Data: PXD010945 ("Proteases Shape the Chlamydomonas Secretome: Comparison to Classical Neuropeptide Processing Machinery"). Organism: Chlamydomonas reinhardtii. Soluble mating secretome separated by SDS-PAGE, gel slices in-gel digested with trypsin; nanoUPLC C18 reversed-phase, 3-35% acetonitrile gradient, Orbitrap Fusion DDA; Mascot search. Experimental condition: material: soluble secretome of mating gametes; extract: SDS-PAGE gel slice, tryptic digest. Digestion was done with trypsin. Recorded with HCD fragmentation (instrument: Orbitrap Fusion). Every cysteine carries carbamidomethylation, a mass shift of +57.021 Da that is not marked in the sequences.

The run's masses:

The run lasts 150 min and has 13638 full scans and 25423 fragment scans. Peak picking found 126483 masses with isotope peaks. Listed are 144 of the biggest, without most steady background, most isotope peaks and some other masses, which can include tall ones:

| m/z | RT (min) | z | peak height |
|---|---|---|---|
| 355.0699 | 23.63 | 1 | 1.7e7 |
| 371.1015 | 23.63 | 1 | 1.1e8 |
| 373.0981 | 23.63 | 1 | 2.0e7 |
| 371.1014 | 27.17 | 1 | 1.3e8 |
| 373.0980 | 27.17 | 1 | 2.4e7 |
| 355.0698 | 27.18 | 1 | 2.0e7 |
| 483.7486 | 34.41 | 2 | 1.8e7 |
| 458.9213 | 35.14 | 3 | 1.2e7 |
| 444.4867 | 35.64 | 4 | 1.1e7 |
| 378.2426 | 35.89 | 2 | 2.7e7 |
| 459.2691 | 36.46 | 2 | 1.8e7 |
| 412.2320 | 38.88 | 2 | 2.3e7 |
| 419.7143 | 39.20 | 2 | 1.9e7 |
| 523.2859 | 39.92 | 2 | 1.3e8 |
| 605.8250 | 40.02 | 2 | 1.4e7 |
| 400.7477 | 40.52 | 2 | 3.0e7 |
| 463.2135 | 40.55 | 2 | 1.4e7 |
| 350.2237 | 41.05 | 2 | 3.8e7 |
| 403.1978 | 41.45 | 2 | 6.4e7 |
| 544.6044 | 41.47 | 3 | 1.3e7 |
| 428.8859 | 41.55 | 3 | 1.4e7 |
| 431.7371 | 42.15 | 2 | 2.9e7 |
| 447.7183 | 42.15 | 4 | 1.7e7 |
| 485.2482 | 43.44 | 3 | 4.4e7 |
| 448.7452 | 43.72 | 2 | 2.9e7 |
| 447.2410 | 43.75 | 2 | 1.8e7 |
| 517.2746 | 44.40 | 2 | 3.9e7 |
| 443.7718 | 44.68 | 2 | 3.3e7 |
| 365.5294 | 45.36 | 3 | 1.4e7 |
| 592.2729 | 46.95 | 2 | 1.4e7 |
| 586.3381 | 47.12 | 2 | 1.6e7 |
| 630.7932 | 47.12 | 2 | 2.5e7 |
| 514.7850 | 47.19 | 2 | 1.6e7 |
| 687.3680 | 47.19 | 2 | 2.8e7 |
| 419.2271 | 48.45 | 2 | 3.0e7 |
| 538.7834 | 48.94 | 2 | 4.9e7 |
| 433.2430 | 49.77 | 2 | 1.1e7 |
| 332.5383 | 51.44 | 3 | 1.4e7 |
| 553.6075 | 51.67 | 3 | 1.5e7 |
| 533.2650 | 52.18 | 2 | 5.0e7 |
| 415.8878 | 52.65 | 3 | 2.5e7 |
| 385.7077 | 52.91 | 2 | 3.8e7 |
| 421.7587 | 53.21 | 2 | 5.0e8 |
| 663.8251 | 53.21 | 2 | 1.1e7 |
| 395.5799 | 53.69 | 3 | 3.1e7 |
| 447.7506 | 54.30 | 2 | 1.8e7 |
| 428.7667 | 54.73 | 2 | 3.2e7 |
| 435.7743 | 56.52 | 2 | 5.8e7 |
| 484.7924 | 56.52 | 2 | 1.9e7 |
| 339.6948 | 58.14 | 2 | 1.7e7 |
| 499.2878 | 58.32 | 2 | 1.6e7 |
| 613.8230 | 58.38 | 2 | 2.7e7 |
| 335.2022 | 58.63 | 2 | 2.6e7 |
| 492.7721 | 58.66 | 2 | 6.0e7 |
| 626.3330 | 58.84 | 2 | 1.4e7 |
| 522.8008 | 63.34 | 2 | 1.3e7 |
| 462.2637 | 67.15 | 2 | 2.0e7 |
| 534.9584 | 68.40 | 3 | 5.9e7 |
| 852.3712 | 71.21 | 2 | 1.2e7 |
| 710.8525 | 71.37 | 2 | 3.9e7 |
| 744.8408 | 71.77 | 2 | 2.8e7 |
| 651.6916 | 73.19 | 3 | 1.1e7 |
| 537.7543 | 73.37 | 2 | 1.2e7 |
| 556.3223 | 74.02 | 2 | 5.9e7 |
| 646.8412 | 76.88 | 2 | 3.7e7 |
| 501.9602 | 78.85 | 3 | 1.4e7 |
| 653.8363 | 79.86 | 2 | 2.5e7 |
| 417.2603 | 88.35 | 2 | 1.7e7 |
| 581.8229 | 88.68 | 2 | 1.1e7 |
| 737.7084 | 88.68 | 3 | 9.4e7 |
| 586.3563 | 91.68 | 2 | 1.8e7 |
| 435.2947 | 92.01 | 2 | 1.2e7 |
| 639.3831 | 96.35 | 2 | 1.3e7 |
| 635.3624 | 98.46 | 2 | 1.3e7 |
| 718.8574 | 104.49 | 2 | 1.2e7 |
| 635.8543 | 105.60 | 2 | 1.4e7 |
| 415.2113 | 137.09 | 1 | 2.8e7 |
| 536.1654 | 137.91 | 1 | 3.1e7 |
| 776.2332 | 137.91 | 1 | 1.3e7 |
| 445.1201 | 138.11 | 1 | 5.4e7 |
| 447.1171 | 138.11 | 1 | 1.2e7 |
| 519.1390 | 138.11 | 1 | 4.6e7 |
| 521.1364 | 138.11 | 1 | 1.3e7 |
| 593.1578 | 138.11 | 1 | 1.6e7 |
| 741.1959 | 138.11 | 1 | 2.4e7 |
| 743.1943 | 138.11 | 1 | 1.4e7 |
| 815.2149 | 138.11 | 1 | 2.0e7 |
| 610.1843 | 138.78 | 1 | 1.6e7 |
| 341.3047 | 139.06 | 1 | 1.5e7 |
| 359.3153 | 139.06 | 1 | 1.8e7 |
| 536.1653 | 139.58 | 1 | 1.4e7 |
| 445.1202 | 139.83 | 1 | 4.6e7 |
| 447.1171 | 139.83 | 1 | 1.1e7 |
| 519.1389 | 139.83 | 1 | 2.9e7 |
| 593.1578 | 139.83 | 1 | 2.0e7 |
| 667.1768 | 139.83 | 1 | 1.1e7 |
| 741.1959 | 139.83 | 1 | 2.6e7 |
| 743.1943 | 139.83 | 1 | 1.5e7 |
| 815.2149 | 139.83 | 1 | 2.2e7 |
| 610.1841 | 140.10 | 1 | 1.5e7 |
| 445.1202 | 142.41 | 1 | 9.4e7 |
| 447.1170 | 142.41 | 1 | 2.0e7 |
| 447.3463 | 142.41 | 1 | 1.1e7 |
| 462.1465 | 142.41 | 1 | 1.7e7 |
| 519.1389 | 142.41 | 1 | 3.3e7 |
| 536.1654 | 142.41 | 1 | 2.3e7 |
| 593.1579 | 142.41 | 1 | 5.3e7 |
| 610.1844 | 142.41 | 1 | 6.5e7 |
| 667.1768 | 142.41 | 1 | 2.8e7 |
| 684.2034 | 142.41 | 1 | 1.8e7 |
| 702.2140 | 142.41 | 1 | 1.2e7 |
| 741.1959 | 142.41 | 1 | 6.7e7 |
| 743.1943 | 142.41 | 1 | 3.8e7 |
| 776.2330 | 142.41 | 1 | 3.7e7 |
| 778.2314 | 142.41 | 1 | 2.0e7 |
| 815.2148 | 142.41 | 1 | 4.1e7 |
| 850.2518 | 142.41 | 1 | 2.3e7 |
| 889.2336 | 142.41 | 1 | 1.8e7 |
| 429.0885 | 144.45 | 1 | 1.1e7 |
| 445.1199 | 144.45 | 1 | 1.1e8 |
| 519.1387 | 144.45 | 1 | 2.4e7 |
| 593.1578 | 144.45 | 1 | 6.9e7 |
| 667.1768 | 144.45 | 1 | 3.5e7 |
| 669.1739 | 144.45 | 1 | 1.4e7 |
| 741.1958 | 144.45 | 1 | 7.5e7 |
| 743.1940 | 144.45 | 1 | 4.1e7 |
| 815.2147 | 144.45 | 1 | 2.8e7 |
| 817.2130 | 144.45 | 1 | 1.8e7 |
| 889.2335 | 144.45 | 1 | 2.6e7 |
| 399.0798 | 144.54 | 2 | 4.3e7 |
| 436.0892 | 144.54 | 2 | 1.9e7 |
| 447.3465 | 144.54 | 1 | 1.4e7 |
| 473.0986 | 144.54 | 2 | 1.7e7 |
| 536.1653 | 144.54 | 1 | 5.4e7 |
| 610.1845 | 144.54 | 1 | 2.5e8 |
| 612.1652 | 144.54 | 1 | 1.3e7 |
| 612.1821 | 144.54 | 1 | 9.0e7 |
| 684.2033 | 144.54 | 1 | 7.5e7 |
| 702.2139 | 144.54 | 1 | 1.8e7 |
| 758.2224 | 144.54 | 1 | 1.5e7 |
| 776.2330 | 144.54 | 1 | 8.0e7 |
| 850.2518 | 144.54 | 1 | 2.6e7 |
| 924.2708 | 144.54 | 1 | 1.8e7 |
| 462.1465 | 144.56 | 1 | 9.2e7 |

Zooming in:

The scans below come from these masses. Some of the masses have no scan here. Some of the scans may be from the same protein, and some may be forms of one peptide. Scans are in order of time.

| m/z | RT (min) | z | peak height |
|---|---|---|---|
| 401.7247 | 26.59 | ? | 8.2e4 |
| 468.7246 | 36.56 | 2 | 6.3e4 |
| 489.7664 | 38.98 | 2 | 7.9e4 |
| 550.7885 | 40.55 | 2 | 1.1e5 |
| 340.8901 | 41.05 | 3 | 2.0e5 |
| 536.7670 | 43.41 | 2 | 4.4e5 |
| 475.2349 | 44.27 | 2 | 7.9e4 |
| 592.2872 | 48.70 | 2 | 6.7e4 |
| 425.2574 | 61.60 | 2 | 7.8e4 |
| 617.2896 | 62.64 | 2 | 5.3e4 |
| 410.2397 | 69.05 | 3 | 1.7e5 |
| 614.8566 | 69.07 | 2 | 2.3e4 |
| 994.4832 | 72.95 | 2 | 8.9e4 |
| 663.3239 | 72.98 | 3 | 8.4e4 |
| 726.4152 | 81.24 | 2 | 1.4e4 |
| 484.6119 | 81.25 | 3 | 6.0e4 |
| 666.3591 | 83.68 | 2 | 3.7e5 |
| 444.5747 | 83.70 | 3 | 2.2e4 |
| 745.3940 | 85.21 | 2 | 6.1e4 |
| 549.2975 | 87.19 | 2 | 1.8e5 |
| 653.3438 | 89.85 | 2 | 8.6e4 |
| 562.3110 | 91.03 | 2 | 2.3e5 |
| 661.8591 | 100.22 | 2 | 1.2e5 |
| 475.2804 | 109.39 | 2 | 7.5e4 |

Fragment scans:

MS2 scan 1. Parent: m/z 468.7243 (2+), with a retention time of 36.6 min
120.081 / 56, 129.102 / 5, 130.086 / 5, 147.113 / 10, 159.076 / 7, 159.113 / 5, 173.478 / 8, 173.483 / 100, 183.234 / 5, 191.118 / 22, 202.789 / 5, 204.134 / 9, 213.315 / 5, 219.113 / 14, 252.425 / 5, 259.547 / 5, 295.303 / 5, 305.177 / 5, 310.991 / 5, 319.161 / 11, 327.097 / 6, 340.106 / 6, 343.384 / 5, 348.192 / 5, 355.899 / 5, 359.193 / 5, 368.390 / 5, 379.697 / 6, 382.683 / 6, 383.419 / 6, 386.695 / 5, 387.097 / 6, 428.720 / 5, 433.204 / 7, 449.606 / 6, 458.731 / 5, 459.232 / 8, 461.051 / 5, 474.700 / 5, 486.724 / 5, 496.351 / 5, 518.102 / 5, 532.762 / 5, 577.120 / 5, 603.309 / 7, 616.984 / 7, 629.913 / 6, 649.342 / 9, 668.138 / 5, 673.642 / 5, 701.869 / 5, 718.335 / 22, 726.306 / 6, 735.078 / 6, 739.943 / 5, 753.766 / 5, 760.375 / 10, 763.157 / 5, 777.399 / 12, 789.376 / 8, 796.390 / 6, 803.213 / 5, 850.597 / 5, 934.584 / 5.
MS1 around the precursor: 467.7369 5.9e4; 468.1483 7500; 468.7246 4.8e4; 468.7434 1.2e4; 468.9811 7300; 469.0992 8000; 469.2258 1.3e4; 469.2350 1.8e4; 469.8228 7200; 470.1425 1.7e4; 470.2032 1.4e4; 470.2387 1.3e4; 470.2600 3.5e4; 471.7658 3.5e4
Annotation:
- 147.113: y(1) +K
- 204.134: y(2) +G
- 319.161: y(3) +N[+0.9840]
- 433.204: y(4) +N
- 603.309: y(6) +GL
- 718.335: y(7) +D
- 789.376: y(8) +A
- 219.113: b(2) +FA
- 129.102: y(1)-H2O
- 130.086: y(1)-NH3
- 191.118: a(2)
- 120.081: imm. F
Putative IDs:
1. FADGLNN[+0.9840]GK, confident, 98%
From: Chlorophyll a-b binding protein CP29 (Lhcb4, Q93WD2)

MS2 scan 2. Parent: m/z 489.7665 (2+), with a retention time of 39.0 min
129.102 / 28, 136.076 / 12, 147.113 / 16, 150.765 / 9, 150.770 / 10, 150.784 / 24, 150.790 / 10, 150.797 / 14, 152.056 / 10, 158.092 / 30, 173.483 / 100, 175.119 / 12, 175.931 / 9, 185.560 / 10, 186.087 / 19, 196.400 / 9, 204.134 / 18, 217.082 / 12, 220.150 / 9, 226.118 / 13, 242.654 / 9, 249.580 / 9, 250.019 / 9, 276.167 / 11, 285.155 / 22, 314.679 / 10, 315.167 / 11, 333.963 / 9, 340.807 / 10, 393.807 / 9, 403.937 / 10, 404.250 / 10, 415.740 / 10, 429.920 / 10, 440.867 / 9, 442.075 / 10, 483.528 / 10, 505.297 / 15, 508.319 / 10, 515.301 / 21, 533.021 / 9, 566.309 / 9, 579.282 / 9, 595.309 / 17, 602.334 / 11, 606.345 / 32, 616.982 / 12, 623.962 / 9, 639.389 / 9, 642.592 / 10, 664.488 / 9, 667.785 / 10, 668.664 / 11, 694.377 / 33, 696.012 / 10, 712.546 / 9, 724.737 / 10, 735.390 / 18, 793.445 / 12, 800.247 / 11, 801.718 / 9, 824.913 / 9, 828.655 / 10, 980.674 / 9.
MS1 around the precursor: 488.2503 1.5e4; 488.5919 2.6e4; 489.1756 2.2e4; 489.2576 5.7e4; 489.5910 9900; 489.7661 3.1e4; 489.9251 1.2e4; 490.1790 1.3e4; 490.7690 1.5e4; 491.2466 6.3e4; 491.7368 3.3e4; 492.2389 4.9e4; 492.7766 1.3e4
Annotation:
- 147.113: y(1) +K
- 204.134: y(2) +G
- 595.309: y(5) +VYE
- 694.377: y(6) +V
- 793.445: y(7) +V
- 186.087: b(2) +NA
- 285.155: b(3) +V
- 129.102: y(1)-H2O
- 315.167: y(3)-H2O
- 158.092: a(2)
- 136.076: imm. Y
Putative IDs:
1. NAVVVYEGK, confident, 99%
From: Translation initiation factor IF-2, chloroplastic (CHLRE_07g341850v5, A0A2K3DKN2)

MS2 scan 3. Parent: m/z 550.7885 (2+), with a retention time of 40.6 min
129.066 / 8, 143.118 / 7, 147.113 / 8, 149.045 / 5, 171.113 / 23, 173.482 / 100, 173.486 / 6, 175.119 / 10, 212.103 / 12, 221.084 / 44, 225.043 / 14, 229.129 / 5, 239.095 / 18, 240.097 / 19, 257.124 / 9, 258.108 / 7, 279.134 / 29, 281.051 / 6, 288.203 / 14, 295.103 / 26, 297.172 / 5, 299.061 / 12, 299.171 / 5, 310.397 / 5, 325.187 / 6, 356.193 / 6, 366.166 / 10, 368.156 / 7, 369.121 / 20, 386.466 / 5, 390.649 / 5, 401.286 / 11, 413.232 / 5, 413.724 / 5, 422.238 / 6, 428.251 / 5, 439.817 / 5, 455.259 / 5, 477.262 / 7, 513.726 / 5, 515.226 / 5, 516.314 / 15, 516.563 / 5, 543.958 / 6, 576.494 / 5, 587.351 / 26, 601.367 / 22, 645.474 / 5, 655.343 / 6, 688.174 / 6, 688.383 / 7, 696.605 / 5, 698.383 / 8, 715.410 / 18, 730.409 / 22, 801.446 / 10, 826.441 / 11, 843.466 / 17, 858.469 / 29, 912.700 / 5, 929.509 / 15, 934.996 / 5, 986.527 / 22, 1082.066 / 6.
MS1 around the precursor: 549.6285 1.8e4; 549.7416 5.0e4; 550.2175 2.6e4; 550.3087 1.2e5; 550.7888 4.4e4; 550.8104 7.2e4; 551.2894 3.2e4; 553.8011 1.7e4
Annotation:
- 175.119: y(1) +R
- 288.203: y(2) +L
- 401.286: y(3) +I
- 516.314: y(4) +D
- 587.351: y(5) +A
- 715.410: y(6) +Q
- 843.466: y(7) +Q
- 422.238: y(7)(2+)
- 258.108: b(2) +EQ
- 698.383: y(6)-NH3
- 826.441: y(7)-NH3
- 413.232: y(7)-H2O(2+)
- 413.724: y(7)-NH3(2+)
- 477.262: y(8)-H2O(2+)
- 240.097: b(2)-H2O
- 368.156: b(3)-H2O
Putative IDs:
1. EQQQADILR, confident, 99%
From: Uncharacterized protein (CHLRE_06g278264v5, A0A2K3DPD0)
Likely also present: LGAGAEGVQAVK [z=2] - y(1) 147.113, b(2) 171.113, b(4) 299.171, y(6) 601.367, b(8) 655.343, y(7) 730.409, y(8) 801.446, y(9) 858.469, y(10) 929.509, y(11) 986.527

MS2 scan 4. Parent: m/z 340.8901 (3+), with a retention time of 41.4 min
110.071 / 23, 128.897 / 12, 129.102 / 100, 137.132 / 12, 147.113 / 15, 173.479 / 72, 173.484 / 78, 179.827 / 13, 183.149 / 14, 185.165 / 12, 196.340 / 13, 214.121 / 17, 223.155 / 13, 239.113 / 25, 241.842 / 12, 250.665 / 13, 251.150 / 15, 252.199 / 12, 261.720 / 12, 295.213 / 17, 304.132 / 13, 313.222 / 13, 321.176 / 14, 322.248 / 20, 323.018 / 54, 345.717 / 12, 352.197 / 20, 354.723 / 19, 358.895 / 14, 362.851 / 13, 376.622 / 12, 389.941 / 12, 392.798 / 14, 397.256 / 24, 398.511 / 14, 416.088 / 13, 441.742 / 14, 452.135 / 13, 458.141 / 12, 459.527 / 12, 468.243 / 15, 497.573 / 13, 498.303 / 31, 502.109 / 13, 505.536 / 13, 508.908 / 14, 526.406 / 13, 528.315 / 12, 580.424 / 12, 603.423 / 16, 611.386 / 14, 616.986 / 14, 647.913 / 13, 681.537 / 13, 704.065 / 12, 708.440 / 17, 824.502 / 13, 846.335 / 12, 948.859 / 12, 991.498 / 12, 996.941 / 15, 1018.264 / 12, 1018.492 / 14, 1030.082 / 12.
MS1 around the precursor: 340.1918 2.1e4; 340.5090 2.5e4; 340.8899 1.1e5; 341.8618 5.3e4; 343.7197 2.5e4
Annotation:
- 147.113: y(1) +K
- 397.256: y(3) +HI
- 498.303: y(4) +T
- 611.386: y(5) +L
- 708.440: y(6) +P
- 354.723: y(6)(2+)
- 313.222: b(3) +AKL
- 129.102: y(1)-H2O
- 345.717: y(6)-H2O(2+)
- 295.213: b(3)-H2O
- 110.071: imm. H
Putative IDs:
1. AKLPLTHIK, confident, 99%
From: Uncharacterized protein (CHLRE_07g341550v5, A8ITQ1)

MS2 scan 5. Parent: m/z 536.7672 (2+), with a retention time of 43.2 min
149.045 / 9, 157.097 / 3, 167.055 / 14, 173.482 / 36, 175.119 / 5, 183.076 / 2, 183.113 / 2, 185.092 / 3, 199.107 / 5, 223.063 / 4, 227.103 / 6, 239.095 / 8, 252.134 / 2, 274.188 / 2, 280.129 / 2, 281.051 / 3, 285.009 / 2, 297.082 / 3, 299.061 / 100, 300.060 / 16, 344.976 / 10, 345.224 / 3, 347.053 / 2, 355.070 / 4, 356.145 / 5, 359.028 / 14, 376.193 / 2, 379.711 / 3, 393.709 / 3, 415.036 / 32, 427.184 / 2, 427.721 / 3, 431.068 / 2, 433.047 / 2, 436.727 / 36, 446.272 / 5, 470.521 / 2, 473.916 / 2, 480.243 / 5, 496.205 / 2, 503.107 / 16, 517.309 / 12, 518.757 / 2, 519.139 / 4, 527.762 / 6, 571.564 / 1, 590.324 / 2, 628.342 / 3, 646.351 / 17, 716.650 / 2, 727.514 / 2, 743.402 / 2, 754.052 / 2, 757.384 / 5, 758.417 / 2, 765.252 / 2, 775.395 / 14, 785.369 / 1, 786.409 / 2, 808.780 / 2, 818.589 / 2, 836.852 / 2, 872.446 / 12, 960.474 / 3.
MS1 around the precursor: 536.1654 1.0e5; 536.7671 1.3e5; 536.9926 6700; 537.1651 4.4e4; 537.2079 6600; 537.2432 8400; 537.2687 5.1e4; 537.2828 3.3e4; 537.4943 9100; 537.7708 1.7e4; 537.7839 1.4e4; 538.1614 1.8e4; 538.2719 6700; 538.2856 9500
Annotation:
- 175.119: y(1) +R
- 274.188: y(2) +V
- 345.224: y(3) +A
- 446.272: y(4) +T
- 517.309: y(5) +A
- 646.351: y(6) +E
- 775.395: y(7) +E
- 872.446: y(8) +P
- 436.727: y(8)(2+)
- 480.243: y(9)(2+) +S
- 427.184: b(4)
- 628.342: y(6)-H2O
- 757.384: y(7)-H2O
- 427.721: y(8)-H2O(2+)
- 183.076: b(2)-H2O
- 280.129: b(3)-H2O
- 527.762: prec-H2O(2+)
- 356.145: internal-PEE
Putative IDs:
1. [+42.0106]-ASPEEATAVR, confident, 99%
From: Protein kinase domain-containing protein (CHLRE_10g457700v5, A0A2K3DBM5)

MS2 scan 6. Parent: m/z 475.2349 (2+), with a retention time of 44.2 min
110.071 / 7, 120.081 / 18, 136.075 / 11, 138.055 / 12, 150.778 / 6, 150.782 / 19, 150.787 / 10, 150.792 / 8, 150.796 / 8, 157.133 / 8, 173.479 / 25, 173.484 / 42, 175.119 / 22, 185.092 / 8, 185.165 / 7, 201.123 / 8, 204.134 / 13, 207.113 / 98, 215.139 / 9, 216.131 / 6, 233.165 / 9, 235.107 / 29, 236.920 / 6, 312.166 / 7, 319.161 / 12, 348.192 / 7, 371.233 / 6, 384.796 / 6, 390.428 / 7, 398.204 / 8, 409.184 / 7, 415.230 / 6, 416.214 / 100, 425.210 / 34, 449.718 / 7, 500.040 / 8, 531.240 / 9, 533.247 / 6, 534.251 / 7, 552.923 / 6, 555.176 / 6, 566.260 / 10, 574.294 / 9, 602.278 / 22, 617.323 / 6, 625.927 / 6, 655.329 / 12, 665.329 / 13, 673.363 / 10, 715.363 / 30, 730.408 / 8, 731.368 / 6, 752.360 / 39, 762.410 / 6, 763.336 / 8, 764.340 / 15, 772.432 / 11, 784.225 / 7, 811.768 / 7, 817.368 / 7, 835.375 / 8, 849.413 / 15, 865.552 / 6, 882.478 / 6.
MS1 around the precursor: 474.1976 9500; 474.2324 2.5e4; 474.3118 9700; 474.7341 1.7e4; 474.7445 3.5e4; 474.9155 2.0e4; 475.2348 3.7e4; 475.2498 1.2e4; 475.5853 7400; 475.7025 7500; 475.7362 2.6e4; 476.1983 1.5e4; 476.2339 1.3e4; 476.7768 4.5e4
Annotation:
- 204.134: y(2) +GK
- 319.161: y(3) +N[+0.9840]
- 416.214: y(4) +P
- 531.240: y(5) +D
- 602.278: y(6) +A
- 715.363: y(7) +I
- 235.107: b(2) +SF
- 348.192: b(3) +I
- 534.251: b(5) +AD
- 398.204: y(4)-H2O
- 207.113: a(2)
- 120.081: imm. F
Putative IDs:
1. SFIADPN[+0.9840]GK, confident, 99%
From: Protein kinase domain-containing protein (CHLRE_10g457700v5, A0A2K3DBM5)

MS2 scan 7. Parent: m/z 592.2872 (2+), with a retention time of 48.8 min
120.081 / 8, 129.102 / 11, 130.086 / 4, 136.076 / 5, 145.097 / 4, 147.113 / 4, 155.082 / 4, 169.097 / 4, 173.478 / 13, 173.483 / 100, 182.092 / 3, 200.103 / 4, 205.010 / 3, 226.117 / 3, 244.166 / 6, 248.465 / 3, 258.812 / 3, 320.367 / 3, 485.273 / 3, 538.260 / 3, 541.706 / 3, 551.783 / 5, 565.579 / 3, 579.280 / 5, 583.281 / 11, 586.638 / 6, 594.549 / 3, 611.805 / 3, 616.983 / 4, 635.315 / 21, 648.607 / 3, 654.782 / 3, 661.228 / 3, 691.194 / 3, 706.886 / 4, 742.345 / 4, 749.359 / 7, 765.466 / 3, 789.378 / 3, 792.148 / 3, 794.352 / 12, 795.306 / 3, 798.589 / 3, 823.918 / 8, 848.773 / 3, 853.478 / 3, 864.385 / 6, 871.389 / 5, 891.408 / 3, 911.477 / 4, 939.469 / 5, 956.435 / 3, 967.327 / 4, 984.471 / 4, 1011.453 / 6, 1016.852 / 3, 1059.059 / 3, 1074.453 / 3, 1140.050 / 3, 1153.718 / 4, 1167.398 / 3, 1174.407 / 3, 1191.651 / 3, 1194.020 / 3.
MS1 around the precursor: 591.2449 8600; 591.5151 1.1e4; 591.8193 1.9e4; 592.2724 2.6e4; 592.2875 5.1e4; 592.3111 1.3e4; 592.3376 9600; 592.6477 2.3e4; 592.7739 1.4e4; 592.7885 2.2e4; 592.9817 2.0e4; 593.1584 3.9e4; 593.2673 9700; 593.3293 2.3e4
Annotation:
- 147.113: y(1) +K
- 579.280: y(5)
- 742.345: y(6) +Y
- 871.389: y(7) +E
- 984.471: y(8) +I
- 200.103: b(2) +QA
- 129.102: y(1)-H2O
- 130.086: y(1)-NH3
- 182.092: b(2)-H2O
- 583.281: prec-H2O(2+)
- 136.076: imm. Y
Putative IDs:
1. QAIEYGM[+15.9949]IDK, fairly confident, 90%
From: ATP-dependent Clp protease proteolytic subunit (CHLRE_16g682900v5, A8IS47)
Likely also present: ATFDNPAYER [z=2] - y(4) 538.260, y(5) 635.315, y(6) 749.359, y(7) 864.385, y(8) 1011.453

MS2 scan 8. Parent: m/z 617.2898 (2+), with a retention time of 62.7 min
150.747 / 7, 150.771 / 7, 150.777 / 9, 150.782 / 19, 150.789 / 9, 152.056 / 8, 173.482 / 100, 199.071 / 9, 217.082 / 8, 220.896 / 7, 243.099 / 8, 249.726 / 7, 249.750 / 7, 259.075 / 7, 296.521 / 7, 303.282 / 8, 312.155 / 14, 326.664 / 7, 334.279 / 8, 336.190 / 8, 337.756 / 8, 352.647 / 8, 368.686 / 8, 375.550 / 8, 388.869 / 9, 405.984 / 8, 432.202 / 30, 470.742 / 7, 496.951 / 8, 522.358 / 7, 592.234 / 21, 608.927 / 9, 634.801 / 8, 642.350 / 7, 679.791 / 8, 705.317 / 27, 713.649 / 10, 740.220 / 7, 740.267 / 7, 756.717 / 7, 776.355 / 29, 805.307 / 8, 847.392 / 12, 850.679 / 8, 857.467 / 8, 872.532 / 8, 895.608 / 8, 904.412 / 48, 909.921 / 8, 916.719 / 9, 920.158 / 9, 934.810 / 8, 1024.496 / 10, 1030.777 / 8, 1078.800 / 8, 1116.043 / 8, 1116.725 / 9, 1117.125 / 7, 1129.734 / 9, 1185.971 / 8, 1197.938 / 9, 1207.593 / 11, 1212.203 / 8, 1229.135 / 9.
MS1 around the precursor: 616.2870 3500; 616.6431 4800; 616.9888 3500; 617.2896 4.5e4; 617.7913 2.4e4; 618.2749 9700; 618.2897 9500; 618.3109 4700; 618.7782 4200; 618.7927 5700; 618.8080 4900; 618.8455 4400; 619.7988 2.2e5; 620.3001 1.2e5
Annotation:
- 432.202: y(3) +PCR
- 592.234: y(4) +C
- 705.317: y(5) +L
- 776.355: y(6) +A
- 847.392: y(7) +A
- 904.412: y(8) +G
- 217.082: b(2) +DT
- 642.350: b(7)
- 199.071: b(2)-H2O
- 312.155: b(3)-H2O
Putative IDs:
1. DTLGAALCPCR, confident, 99%
From: Ferredoxin-thioredoxin reductase catalytic chain, chloroplastic (CHLRE_03g193950v5, A8IWK2)

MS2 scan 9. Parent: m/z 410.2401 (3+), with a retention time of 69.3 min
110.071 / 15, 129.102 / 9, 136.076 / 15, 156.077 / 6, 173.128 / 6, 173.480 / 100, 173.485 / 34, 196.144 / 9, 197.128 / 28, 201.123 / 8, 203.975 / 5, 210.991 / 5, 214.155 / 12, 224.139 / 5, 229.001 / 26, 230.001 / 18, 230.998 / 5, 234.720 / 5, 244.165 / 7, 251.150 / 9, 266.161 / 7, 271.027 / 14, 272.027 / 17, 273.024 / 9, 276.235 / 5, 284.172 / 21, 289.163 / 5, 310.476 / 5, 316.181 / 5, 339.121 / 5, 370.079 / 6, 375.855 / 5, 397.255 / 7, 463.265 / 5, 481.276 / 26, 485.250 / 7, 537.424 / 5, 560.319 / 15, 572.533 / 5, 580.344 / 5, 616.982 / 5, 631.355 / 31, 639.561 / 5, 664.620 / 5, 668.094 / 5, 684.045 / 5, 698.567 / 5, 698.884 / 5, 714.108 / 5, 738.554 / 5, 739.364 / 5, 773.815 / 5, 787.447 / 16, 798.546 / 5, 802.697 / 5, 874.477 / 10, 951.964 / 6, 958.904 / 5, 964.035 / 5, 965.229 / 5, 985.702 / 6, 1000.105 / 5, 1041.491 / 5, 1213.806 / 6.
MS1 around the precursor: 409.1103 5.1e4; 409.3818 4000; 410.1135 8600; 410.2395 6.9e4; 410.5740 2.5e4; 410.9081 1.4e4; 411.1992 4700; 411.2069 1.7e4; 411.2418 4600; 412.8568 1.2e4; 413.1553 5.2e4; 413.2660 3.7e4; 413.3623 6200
Annotation:
- 284.172: y(2) +HK
- 397.255: y(3) +L
- 560.319: y(4) +Y
- 631.355: y(5) +A
- 316.181: y(5)(2+)
- 787.447: y(7) +GV
- 874.477: y(8) +S
- 129.102: y(1)-H2O
- 266.161: y(2)-H2O
- 224.139: b(2)-H2O
- 481.276: b(5)-H2O
- 580.344: b(6)-H2O
- 214.155: a(2)
- 485.250: internal-AYLH
- 110.071: imm. H
- 136.076: imm. Y
Putative IDs:
1. QILSGVAYLHK, confident, 99%
From: Protein kinase domain-containing protein (CHLRE_10g457700v5, A0A2K3DBM5)

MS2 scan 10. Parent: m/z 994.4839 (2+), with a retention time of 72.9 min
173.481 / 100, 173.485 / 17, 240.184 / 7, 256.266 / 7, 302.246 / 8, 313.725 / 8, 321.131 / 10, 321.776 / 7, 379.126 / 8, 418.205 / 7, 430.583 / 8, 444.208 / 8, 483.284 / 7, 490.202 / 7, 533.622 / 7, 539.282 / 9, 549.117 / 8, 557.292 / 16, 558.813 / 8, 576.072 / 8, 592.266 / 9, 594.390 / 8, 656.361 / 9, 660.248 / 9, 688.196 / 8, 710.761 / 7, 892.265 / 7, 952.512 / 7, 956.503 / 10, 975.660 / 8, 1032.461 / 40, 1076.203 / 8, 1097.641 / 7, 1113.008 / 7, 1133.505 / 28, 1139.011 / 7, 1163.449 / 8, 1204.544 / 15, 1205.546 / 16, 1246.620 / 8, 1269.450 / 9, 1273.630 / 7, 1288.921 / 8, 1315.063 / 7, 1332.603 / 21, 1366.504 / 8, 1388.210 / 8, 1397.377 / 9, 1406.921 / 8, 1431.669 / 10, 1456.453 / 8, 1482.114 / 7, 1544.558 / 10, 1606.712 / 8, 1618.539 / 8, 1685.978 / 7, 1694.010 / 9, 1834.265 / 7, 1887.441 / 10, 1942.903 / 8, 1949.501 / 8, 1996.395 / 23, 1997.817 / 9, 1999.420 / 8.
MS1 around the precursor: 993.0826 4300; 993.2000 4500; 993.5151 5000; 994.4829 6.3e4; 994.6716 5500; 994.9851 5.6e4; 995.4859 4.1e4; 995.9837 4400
Annotation:
- 418.205: y(3) +ENR
- 592.266: y(5) +SS
- 1032.461: y(9)
- 1133.505: y(10) +T
- 1204.544: y(11) +A
- 1332.603: y(12) +Q
- 1431.669: y(13) +V
- 444.208: b(5)
- 557.292: b(6) +I
- 656.361: b(7) +V
- 956.503: b(10) +QAT
- 539.282: b(6)-H2O
- 1205.546: y(11) isotope
Putative IDs:
1. GSVEAIVQATPDEVSSENR, fairly confident, 90%
From: Chlorophyll a-b binding protein CP29 (Lhcb4, Q93WD2)

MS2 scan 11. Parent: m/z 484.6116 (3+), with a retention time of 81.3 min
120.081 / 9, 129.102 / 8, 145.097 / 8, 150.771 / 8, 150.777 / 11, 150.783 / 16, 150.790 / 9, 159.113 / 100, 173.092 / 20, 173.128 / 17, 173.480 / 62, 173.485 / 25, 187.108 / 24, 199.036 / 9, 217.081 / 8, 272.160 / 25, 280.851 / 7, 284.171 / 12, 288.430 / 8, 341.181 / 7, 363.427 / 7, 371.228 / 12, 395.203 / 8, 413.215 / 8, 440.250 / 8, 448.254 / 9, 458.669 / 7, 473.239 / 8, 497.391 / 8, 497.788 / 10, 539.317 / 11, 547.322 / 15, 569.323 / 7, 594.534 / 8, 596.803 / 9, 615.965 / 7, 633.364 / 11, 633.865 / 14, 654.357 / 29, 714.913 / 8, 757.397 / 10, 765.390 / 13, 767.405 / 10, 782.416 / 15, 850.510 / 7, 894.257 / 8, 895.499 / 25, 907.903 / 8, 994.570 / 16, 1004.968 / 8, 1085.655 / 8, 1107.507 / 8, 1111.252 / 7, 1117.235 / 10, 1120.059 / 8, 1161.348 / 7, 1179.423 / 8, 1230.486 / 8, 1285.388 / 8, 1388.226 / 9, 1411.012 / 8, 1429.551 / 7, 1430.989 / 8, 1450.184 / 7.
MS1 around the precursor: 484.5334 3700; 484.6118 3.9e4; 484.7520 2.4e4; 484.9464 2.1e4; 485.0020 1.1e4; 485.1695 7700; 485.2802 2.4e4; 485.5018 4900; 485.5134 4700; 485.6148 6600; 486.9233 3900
Annotation:
- 284.171: y(2) +HK
- 413.215: y(3) +E
- 654.357: y(6) +GLA
- 782.416: y(7) +Q
- 895.499: y(8) +I
- 448.254: y(8)(2+)
- 994.570: y(9) +V
- 497.788: y(9)(2+)
- 547.322: y(10)(2+) +V
- 633.364: y(12)(2+) +TA
- 187.108: b(2) +SV
- 129.102: y(1)-H2O
- 395.203: y(3)-H2O
- 765.390: y(7)-NH3
- 341.181: b(4)-H2O
- 440.250: b(5)-H2O
- 539.317: b(6)-H2O
- 159.113: a(2)
- 272.160: internal-VTA
- 371.228: internal-VTAV
- 633.865: y(12)(2+) isotope
Putative IDs:
1. SVTAVVIQGLAEHK, confident, 99%
From: Ferredoxin-thioredoxin reductase catalytic chain, chloroplastic (CHLRE_03g193950v5, A8IWK2)

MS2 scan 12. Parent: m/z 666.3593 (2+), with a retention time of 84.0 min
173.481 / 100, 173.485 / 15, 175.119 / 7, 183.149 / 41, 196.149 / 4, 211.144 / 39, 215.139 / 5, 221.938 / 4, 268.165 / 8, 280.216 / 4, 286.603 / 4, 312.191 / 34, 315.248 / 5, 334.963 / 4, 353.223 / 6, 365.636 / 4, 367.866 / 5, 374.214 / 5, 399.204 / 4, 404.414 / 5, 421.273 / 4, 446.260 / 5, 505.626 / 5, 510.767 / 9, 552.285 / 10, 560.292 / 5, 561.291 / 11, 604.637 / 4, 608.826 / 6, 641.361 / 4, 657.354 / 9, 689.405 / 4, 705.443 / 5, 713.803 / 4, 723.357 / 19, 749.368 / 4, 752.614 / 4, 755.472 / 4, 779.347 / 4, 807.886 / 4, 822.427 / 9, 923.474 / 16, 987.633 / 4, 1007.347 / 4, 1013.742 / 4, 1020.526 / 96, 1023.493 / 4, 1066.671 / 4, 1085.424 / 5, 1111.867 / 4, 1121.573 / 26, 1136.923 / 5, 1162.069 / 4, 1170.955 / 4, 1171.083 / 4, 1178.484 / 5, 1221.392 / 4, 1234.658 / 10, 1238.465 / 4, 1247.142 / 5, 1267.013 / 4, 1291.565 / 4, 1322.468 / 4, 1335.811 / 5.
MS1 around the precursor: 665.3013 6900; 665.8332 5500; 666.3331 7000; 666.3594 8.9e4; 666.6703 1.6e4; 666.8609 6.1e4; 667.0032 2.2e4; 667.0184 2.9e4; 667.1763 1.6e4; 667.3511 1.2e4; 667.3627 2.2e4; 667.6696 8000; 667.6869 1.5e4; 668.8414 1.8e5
Annotation:
- 175.119: y(1) +R
- 374.214: y(3) +AQ
- 560.292: y(4) +W
- 723.357: y(5) +Y
- 822.427: y(6) +V
- 923.474: y(7) +T
- 1020.526: y(8) +P
- 510.767: y(8)(2+)
- 1121.573: y(9) +T
- 561.291: y(9)(2+)
- 1234.658: y(10) +L
- 211.144: b(2) +PL
- 312.191: b(3) +T
- 552.285: y(9)-H2O(2+)
- 608.826: y(10)-H2O(2+)
- 183.149: a(2)
- 657.354: prec-H2O(2+)
- 215.139: internal-LT
Putative IDs:
1. PLTPTVYWAQR, confident, 99%
From: Uncharacterized protein (CHLRE_07g341550v5, A8ITQ1)

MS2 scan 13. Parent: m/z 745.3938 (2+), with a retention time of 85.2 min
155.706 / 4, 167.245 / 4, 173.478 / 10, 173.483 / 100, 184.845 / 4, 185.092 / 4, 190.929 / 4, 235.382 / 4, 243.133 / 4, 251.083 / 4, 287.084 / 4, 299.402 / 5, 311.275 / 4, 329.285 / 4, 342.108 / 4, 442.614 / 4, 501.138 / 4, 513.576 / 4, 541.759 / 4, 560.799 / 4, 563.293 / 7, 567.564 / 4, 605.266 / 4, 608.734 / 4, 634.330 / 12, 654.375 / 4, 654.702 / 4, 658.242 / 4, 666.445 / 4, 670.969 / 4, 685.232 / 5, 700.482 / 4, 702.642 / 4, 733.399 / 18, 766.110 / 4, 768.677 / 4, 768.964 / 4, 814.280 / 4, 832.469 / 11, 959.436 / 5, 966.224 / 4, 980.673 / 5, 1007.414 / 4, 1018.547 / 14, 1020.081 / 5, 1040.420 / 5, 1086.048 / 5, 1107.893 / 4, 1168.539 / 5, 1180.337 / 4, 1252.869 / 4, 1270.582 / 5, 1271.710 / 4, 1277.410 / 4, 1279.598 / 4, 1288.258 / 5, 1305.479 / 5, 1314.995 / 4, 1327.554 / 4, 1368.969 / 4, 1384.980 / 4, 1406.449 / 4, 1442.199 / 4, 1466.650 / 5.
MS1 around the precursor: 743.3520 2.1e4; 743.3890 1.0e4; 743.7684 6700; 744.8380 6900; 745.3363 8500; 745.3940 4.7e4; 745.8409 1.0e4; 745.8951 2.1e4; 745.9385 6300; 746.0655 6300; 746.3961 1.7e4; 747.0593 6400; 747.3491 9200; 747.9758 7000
Annotation:
- 563.293: y(4)
- 634.330: y(5) +A
- 733.399: y(6) +V
- 832.469: y(7) +V
- 1018.547: y(8) +W
- 243.133: b(2) +LE
Putative IDs:
1. LETGAWVVAPQYR, confident, 99%
From: Uncharacterized protein (CHLRE_06g278264v5, A0A2K3DPD0)

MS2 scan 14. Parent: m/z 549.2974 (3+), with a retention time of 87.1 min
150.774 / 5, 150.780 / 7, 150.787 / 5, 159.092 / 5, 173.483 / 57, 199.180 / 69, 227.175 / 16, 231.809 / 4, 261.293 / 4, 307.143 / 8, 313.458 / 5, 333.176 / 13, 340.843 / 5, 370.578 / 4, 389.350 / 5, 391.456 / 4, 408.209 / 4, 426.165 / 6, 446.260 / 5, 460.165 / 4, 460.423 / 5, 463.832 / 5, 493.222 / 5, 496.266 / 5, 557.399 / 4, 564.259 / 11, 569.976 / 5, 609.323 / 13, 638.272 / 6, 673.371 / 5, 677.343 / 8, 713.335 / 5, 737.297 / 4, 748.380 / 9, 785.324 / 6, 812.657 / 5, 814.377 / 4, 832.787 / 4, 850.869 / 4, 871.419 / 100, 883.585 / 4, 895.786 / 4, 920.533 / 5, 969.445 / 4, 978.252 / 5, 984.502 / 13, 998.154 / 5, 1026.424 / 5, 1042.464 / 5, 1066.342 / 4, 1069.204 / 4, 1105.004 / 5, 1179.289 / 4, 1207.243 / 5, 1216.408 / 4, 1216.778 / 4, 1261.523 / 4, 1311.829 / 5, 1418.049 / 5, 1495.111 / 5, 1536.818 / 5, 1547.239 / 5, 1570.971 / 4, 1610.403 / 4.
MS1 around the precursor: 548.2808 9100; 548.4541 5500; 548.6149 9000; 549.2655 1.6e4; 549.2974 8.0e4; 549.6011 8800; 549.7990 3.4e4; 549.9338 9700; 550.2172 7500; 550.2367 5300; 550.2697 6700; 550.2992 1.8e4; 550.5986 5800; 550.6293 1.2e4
Annotation: none
Putative IDs: no peptide assigned

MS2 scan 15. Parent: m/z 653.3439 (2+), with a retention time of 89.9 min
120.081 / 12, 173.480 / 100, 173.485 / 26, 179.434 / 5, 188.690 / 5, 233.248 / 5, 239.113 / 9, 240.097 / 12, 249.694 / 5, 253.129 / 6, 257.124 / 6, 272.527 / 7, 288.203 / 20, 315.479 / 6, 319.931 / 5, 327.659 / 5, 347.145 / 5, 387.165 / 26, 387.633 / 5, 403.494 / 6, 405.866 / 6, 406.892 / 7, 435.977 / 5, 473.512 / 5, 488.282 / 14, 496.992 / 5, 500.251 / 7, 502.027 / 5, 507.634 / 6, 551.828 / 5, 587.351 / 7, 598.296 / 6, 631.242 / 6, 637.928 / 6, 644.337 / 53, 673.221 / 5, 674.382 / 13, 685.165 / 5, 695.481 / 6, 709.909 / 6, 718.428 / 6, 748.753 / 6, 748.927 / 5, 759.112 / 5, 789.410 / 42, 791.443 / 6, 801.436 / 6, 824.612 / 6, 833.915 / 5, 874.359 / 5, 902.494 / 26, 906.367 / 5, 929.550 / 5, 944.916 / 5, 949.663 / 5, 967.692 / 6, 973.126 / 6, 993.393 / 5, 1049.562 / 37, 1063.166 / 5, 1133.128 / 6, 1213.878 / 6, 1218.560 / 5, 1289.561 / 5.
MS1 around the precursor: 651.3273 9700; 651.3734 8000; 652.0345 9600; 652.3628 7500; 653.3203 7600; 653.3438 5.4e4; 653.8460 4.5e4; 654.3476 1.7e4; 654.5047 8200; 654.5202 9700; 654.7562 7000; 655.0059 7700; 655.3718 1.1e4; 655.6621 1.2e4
Annotation:
- 288.203: y(2) +LR
- 488.282: y(4) +AE
- 587.351: y(5) +V
- 674.382: y(6) +S
- 789.410: y(7) +D
- 902.494: y(8) +L
- 1049.562: y(9) +F
- 257.124: b(2) +QQ
- 239.113: b(2)-H2O
- 240.097: b(2)-NH3
- 387.165: b(3)-NH3
- 500.251: b(4)-NH3
- 644.337: prec-H2O(2+)
- 120.081: imm. F
Putative IDs:
1. QQFLDSVAELR, confident, 99%
From: Uncharacterized protein (CHLRE_06g278264v5, A0A2K3DPD0)

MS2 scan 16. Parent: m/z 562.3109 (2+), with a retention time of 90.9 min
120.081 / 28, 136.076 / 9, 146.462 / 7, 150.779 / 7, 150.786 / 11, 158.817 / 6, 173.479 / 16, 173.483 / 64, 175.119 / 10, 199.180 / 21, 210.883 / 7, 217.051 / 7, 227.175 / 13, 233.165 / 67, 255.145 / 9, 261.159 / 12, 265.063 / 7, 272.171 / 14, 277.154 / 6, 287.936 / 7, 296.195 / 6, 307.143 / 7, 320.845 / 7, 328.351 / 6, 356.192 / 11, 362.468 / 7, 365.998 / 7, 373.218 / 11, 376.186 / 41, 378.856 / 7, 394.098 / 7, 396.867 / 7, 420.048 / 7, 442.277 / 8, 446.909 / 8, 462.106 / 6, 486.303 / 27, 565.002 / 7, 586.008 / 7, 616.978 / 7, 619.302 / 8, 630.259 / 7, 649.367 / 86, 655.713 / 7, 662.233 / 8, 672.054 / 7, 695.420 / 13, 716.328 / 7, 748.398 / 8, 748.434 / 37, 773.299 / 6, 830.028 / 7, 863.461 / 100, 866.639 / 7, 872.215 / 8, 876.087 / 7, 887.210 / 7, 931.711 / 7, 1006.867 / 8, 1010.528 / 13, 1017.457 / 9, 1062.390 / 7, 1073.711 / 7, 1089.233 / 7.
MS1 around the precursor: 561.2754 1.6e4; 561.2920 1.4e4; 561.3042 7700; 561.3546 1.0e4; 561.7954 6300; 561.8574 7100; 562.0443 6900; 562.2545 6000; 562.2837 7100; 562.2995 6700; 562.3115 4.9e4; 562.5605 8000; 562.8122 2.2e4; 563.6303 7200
Annotation:
- 175.119: y(1) +R
- 272.171: y(2) +P
- 373.218: y(3) +T
- 486.303: y(4) +I
- 649.367: y(5) +Y
- 748.434: y(6) +V
- 863.461: y(7) +D
- 1010.528: y(8) +F
- 261.159: b(2) +LF
- 376.186: b(3) +D
- 255.145: y(2)-NH3
- 356.192: y(3)-NH3
- 233.165: a(2)
- 277.154: internal-YI
- 120.081: imm. F
- 136.076: imm. Y
Putative IDs:
1. LFDVYITPR, confident, 99%
From: Protein kinase domain-containing protein (CHLRE_10g457700v5, A0A2K3DBM5)

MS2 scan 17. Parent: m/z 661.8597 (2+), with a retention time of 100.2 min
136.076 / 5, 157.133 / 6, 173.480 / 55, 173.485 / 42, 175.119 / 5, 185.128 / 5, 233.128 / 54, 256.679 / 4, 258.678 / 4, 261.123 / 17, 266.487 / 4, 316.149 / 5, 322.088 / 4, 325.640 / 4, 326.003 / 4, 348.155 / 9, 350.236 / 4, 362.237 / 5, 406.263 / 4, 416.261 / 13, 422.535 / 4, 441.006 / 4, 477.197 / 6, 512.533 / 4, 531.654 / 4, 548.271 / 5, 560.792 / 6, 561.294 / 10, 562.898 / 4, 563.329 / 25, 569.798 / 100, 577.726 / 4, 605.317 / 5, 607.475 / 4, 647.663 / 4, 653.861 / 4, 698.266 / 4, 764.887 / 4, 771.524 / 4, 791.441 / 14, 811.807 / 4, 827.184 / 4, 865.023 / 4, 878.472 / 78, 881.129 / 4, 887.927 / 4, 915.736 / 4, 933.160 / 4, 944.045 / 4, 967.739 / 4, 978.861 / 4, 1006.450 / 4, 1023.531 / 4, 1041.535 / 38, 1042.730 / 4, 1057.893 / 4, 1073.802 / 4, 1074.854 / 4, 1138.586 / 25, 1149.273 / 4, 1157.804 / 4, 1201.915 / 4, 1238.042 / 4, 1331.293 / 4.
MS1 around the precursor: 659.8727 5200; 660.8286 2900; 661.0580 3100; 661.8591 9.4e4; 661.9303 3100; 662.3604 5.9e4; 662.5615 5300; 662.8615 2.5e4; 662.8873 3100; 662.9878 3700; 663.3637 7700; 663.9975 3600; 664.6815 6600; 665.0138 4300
Annotation:
- 175.119: y(1) +R
- 416.261: y(4) +GLA
- 563.329: y(5) +F
- 791.441: y(7) +EV
- 878.472: y(8) +S
- 1041.535: y(9) +Y
- 1138.586: y(10) +P
- 569.798: y(10)(2+)
- 605.317: y(11)(2+) +A
- 185.128: b(2) +LA
- 1023.531: y(9)-H2O
- 560.792: y(10)-H2O(2+)
- 157.133: a(2)
- 233.128: internal-PY-CO
- 261.123: internal-PY
- 316.149: internal-SEV
- 348.155: internal-PYS
- 477.197: internal-PYSE
- 136.076: imm. Y
Putative IDs:
1. LAPYSEVFGLAR, confident, 99%
From: Chlorophyll a-b binding protein CP29 (Lhcb4, Q93WD2)

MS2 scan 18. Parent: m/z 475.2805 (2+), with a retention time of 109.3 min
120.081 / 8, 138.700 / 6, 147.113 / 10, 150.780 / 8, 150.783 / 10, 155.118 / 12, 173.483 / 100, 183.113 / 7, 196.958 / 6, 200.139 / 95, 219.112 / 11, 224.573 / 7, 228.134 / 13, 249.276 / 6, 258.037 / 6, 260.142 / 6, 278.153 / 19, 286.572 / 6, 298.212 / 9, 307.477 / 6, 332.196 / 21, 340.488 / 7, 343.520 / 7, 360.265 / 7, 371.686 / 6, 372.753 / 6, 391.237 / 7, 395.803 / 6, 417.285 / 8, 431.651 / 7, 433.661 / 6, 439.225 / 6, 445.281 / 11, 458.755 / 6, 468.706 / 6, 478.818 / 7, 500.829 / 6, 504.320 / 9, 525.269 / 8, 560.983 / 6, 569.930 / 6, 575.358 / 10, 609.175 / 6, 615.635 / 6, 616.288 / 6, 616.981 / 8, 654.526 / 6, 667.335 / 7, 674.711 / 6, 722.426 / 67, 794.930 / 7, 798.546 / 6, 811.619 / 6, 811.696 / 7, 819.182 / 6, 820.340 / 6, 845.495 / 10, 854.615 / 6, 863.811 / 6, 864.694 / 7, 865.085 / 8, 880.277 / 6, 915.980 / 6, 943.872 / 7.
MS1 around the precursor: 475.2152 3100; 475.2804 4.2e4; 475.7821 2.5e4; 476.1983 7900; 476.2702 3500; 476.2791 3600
Annotation:
- 147.113: y(1) +K
- 278.153: y(2) +M
- 391.237: y(3) +I
- 504.320: y(4) +I
- 575.358: y(5) +A
- 722.426: y(6) +F
- 228.134: b(2) +NI
- 260.142: y(2)-H2O
- 200.139: a(2)
- 298.212: internal-AII
- 332.196: internal-IFA
- 445.281: internal-IFAI
- 120.081: imm. F
Putative IDs:
1. NIFAIIMK, confident, 99%
From: Uncharacterized protein (CHLRE_07g341550v5, A8ITQ1)

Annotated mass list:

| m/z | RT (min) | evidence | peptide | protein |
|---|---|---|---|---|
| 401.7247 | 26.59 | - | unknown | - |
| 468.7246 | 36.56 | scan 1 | FADGLNN[+0.9840]GK | Lhcb4 |
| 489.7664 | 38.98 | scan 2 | NAVVVYEGK | Translation initiation factor IF-2, chloroplastic (A0A2K3DKN2) |
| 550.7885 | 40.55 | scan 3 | EQQQADILR | Uncharacterized protein (A0A2K3DPD0) |
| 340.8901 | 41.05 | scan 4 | AKLPLTHIK | Uncharacterized protein (A8ITQ1) |
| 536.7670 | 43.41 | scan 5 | [+42.0106]-ASPEEATAVR | Protein kinase domain-containing protein (A0A2K3DBM5) |
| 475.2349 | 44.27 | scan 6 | SFIADPN[+0.9840]GK | Protein kinase domain-containing protein (A0A2K3DBM5) |
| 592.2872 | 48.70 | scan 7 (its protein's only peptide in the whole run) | QAIEYGM[+15.9949]IDK | ATP-dependent Clp protease proteolytic subunit (A8IS47) (rests on one peptide) |
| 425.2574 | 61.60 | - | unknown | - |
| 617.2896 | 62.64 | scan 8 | DTLGAALCPCR | Ferredoxin-thioredoxin reductase catalytic chain, chloroplastic (A8IWK2) |
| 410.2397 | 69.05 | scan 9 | QILSGVAYLHK | Protein kinase domain-containing protein (A0A2K3DBM5) |
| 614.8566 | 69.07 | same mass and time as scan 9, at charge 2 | QILSGVAYLHK | Protein kinase domain-containing protein (A0A2K3DBM5) |
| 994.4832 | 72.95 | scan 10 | GSVEAIVQATPDEVSSENR | Lhcb4 |
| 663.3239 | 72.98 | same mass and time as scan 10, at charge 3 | GSVEAIVQATPDEVSSENR | Lhcb4 |
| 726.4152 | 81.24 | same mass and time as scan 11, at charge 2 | SVTAVVIQGLAEHK | Ferredoxin-thioredoxin reductase catalytic chain, chloroplastic (A8IWK2) |
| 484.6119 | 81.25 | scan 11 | SVTAVVIQGLAEHK | Ferredoxin-thioredoxin reductase catalytic chain, chloroplastic (A8IWK2) |
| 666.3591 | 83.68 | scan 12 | PLTPTVYWAQR | Uncharacterized protein (A8ITQ1) |
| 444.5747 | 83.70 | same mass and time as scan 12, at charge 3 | PLTPTVYWAQR | Uncharacterized protein (A8ITQ1) |
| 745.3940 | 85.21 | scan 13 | LETGAWVVAPQYR | Uncharacterized protein (A0A2K3DPD0) |
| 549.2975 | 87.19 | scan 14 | unknown | - |
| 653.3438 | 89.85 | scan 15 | QQFLDSVAELR | Uncharacterized protein (A0A2K3DPD0) |
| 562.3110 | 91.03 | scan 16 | LFDVYITPR | Protein kinase domain-containing protein (A0A2K3DBM5) |
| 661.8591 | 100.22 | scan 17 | LAPYSEVFGLAR | Lhcb4 |
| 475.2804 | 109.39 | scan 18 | NIFAIIMK | Uncharacterized protein (A8ITQ1) |

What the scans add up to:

- Scans 1, 10 and 17: 3 peptides of Chlorophyll a-b binding protein CP29 (Lhcb4, Q93WD2). These scans cover residues 102-132 and 270-278 of its 280 residues.
- Scans 3, 13 and 15: 3 peptides of Uncharacterized protein (CHLRE_06g278264v5, A0A2K3DPD0). These scans cover residues 46-58, 113-123 and 353-361 of its 379 residues.
- Scans 4, 12 and 18: 3 peptides of Uncharacterized protein (CHLRE_07g341550v5, A8ITQ1). These scans cover residues 2-12, 76-83 and 95-103 of its 215 residues.
- Scans 5, 6, 9 and 16: 4 peptides of Protein kinase domain-containing protein (CHLRE_10g457700v5, A0A2K3DBM5). These scans cover residues 2-11, 89-97, 132-142 and 324-332 of its 370 residues.
- Scans 8 and 11: 2 peptides of Ferredoxin-thioredoxin reductase catalytic chain, chloroplastic (CHLRE_03g193950v5, A8IWK2). These scans cover residues 62-86 of its 145 residues.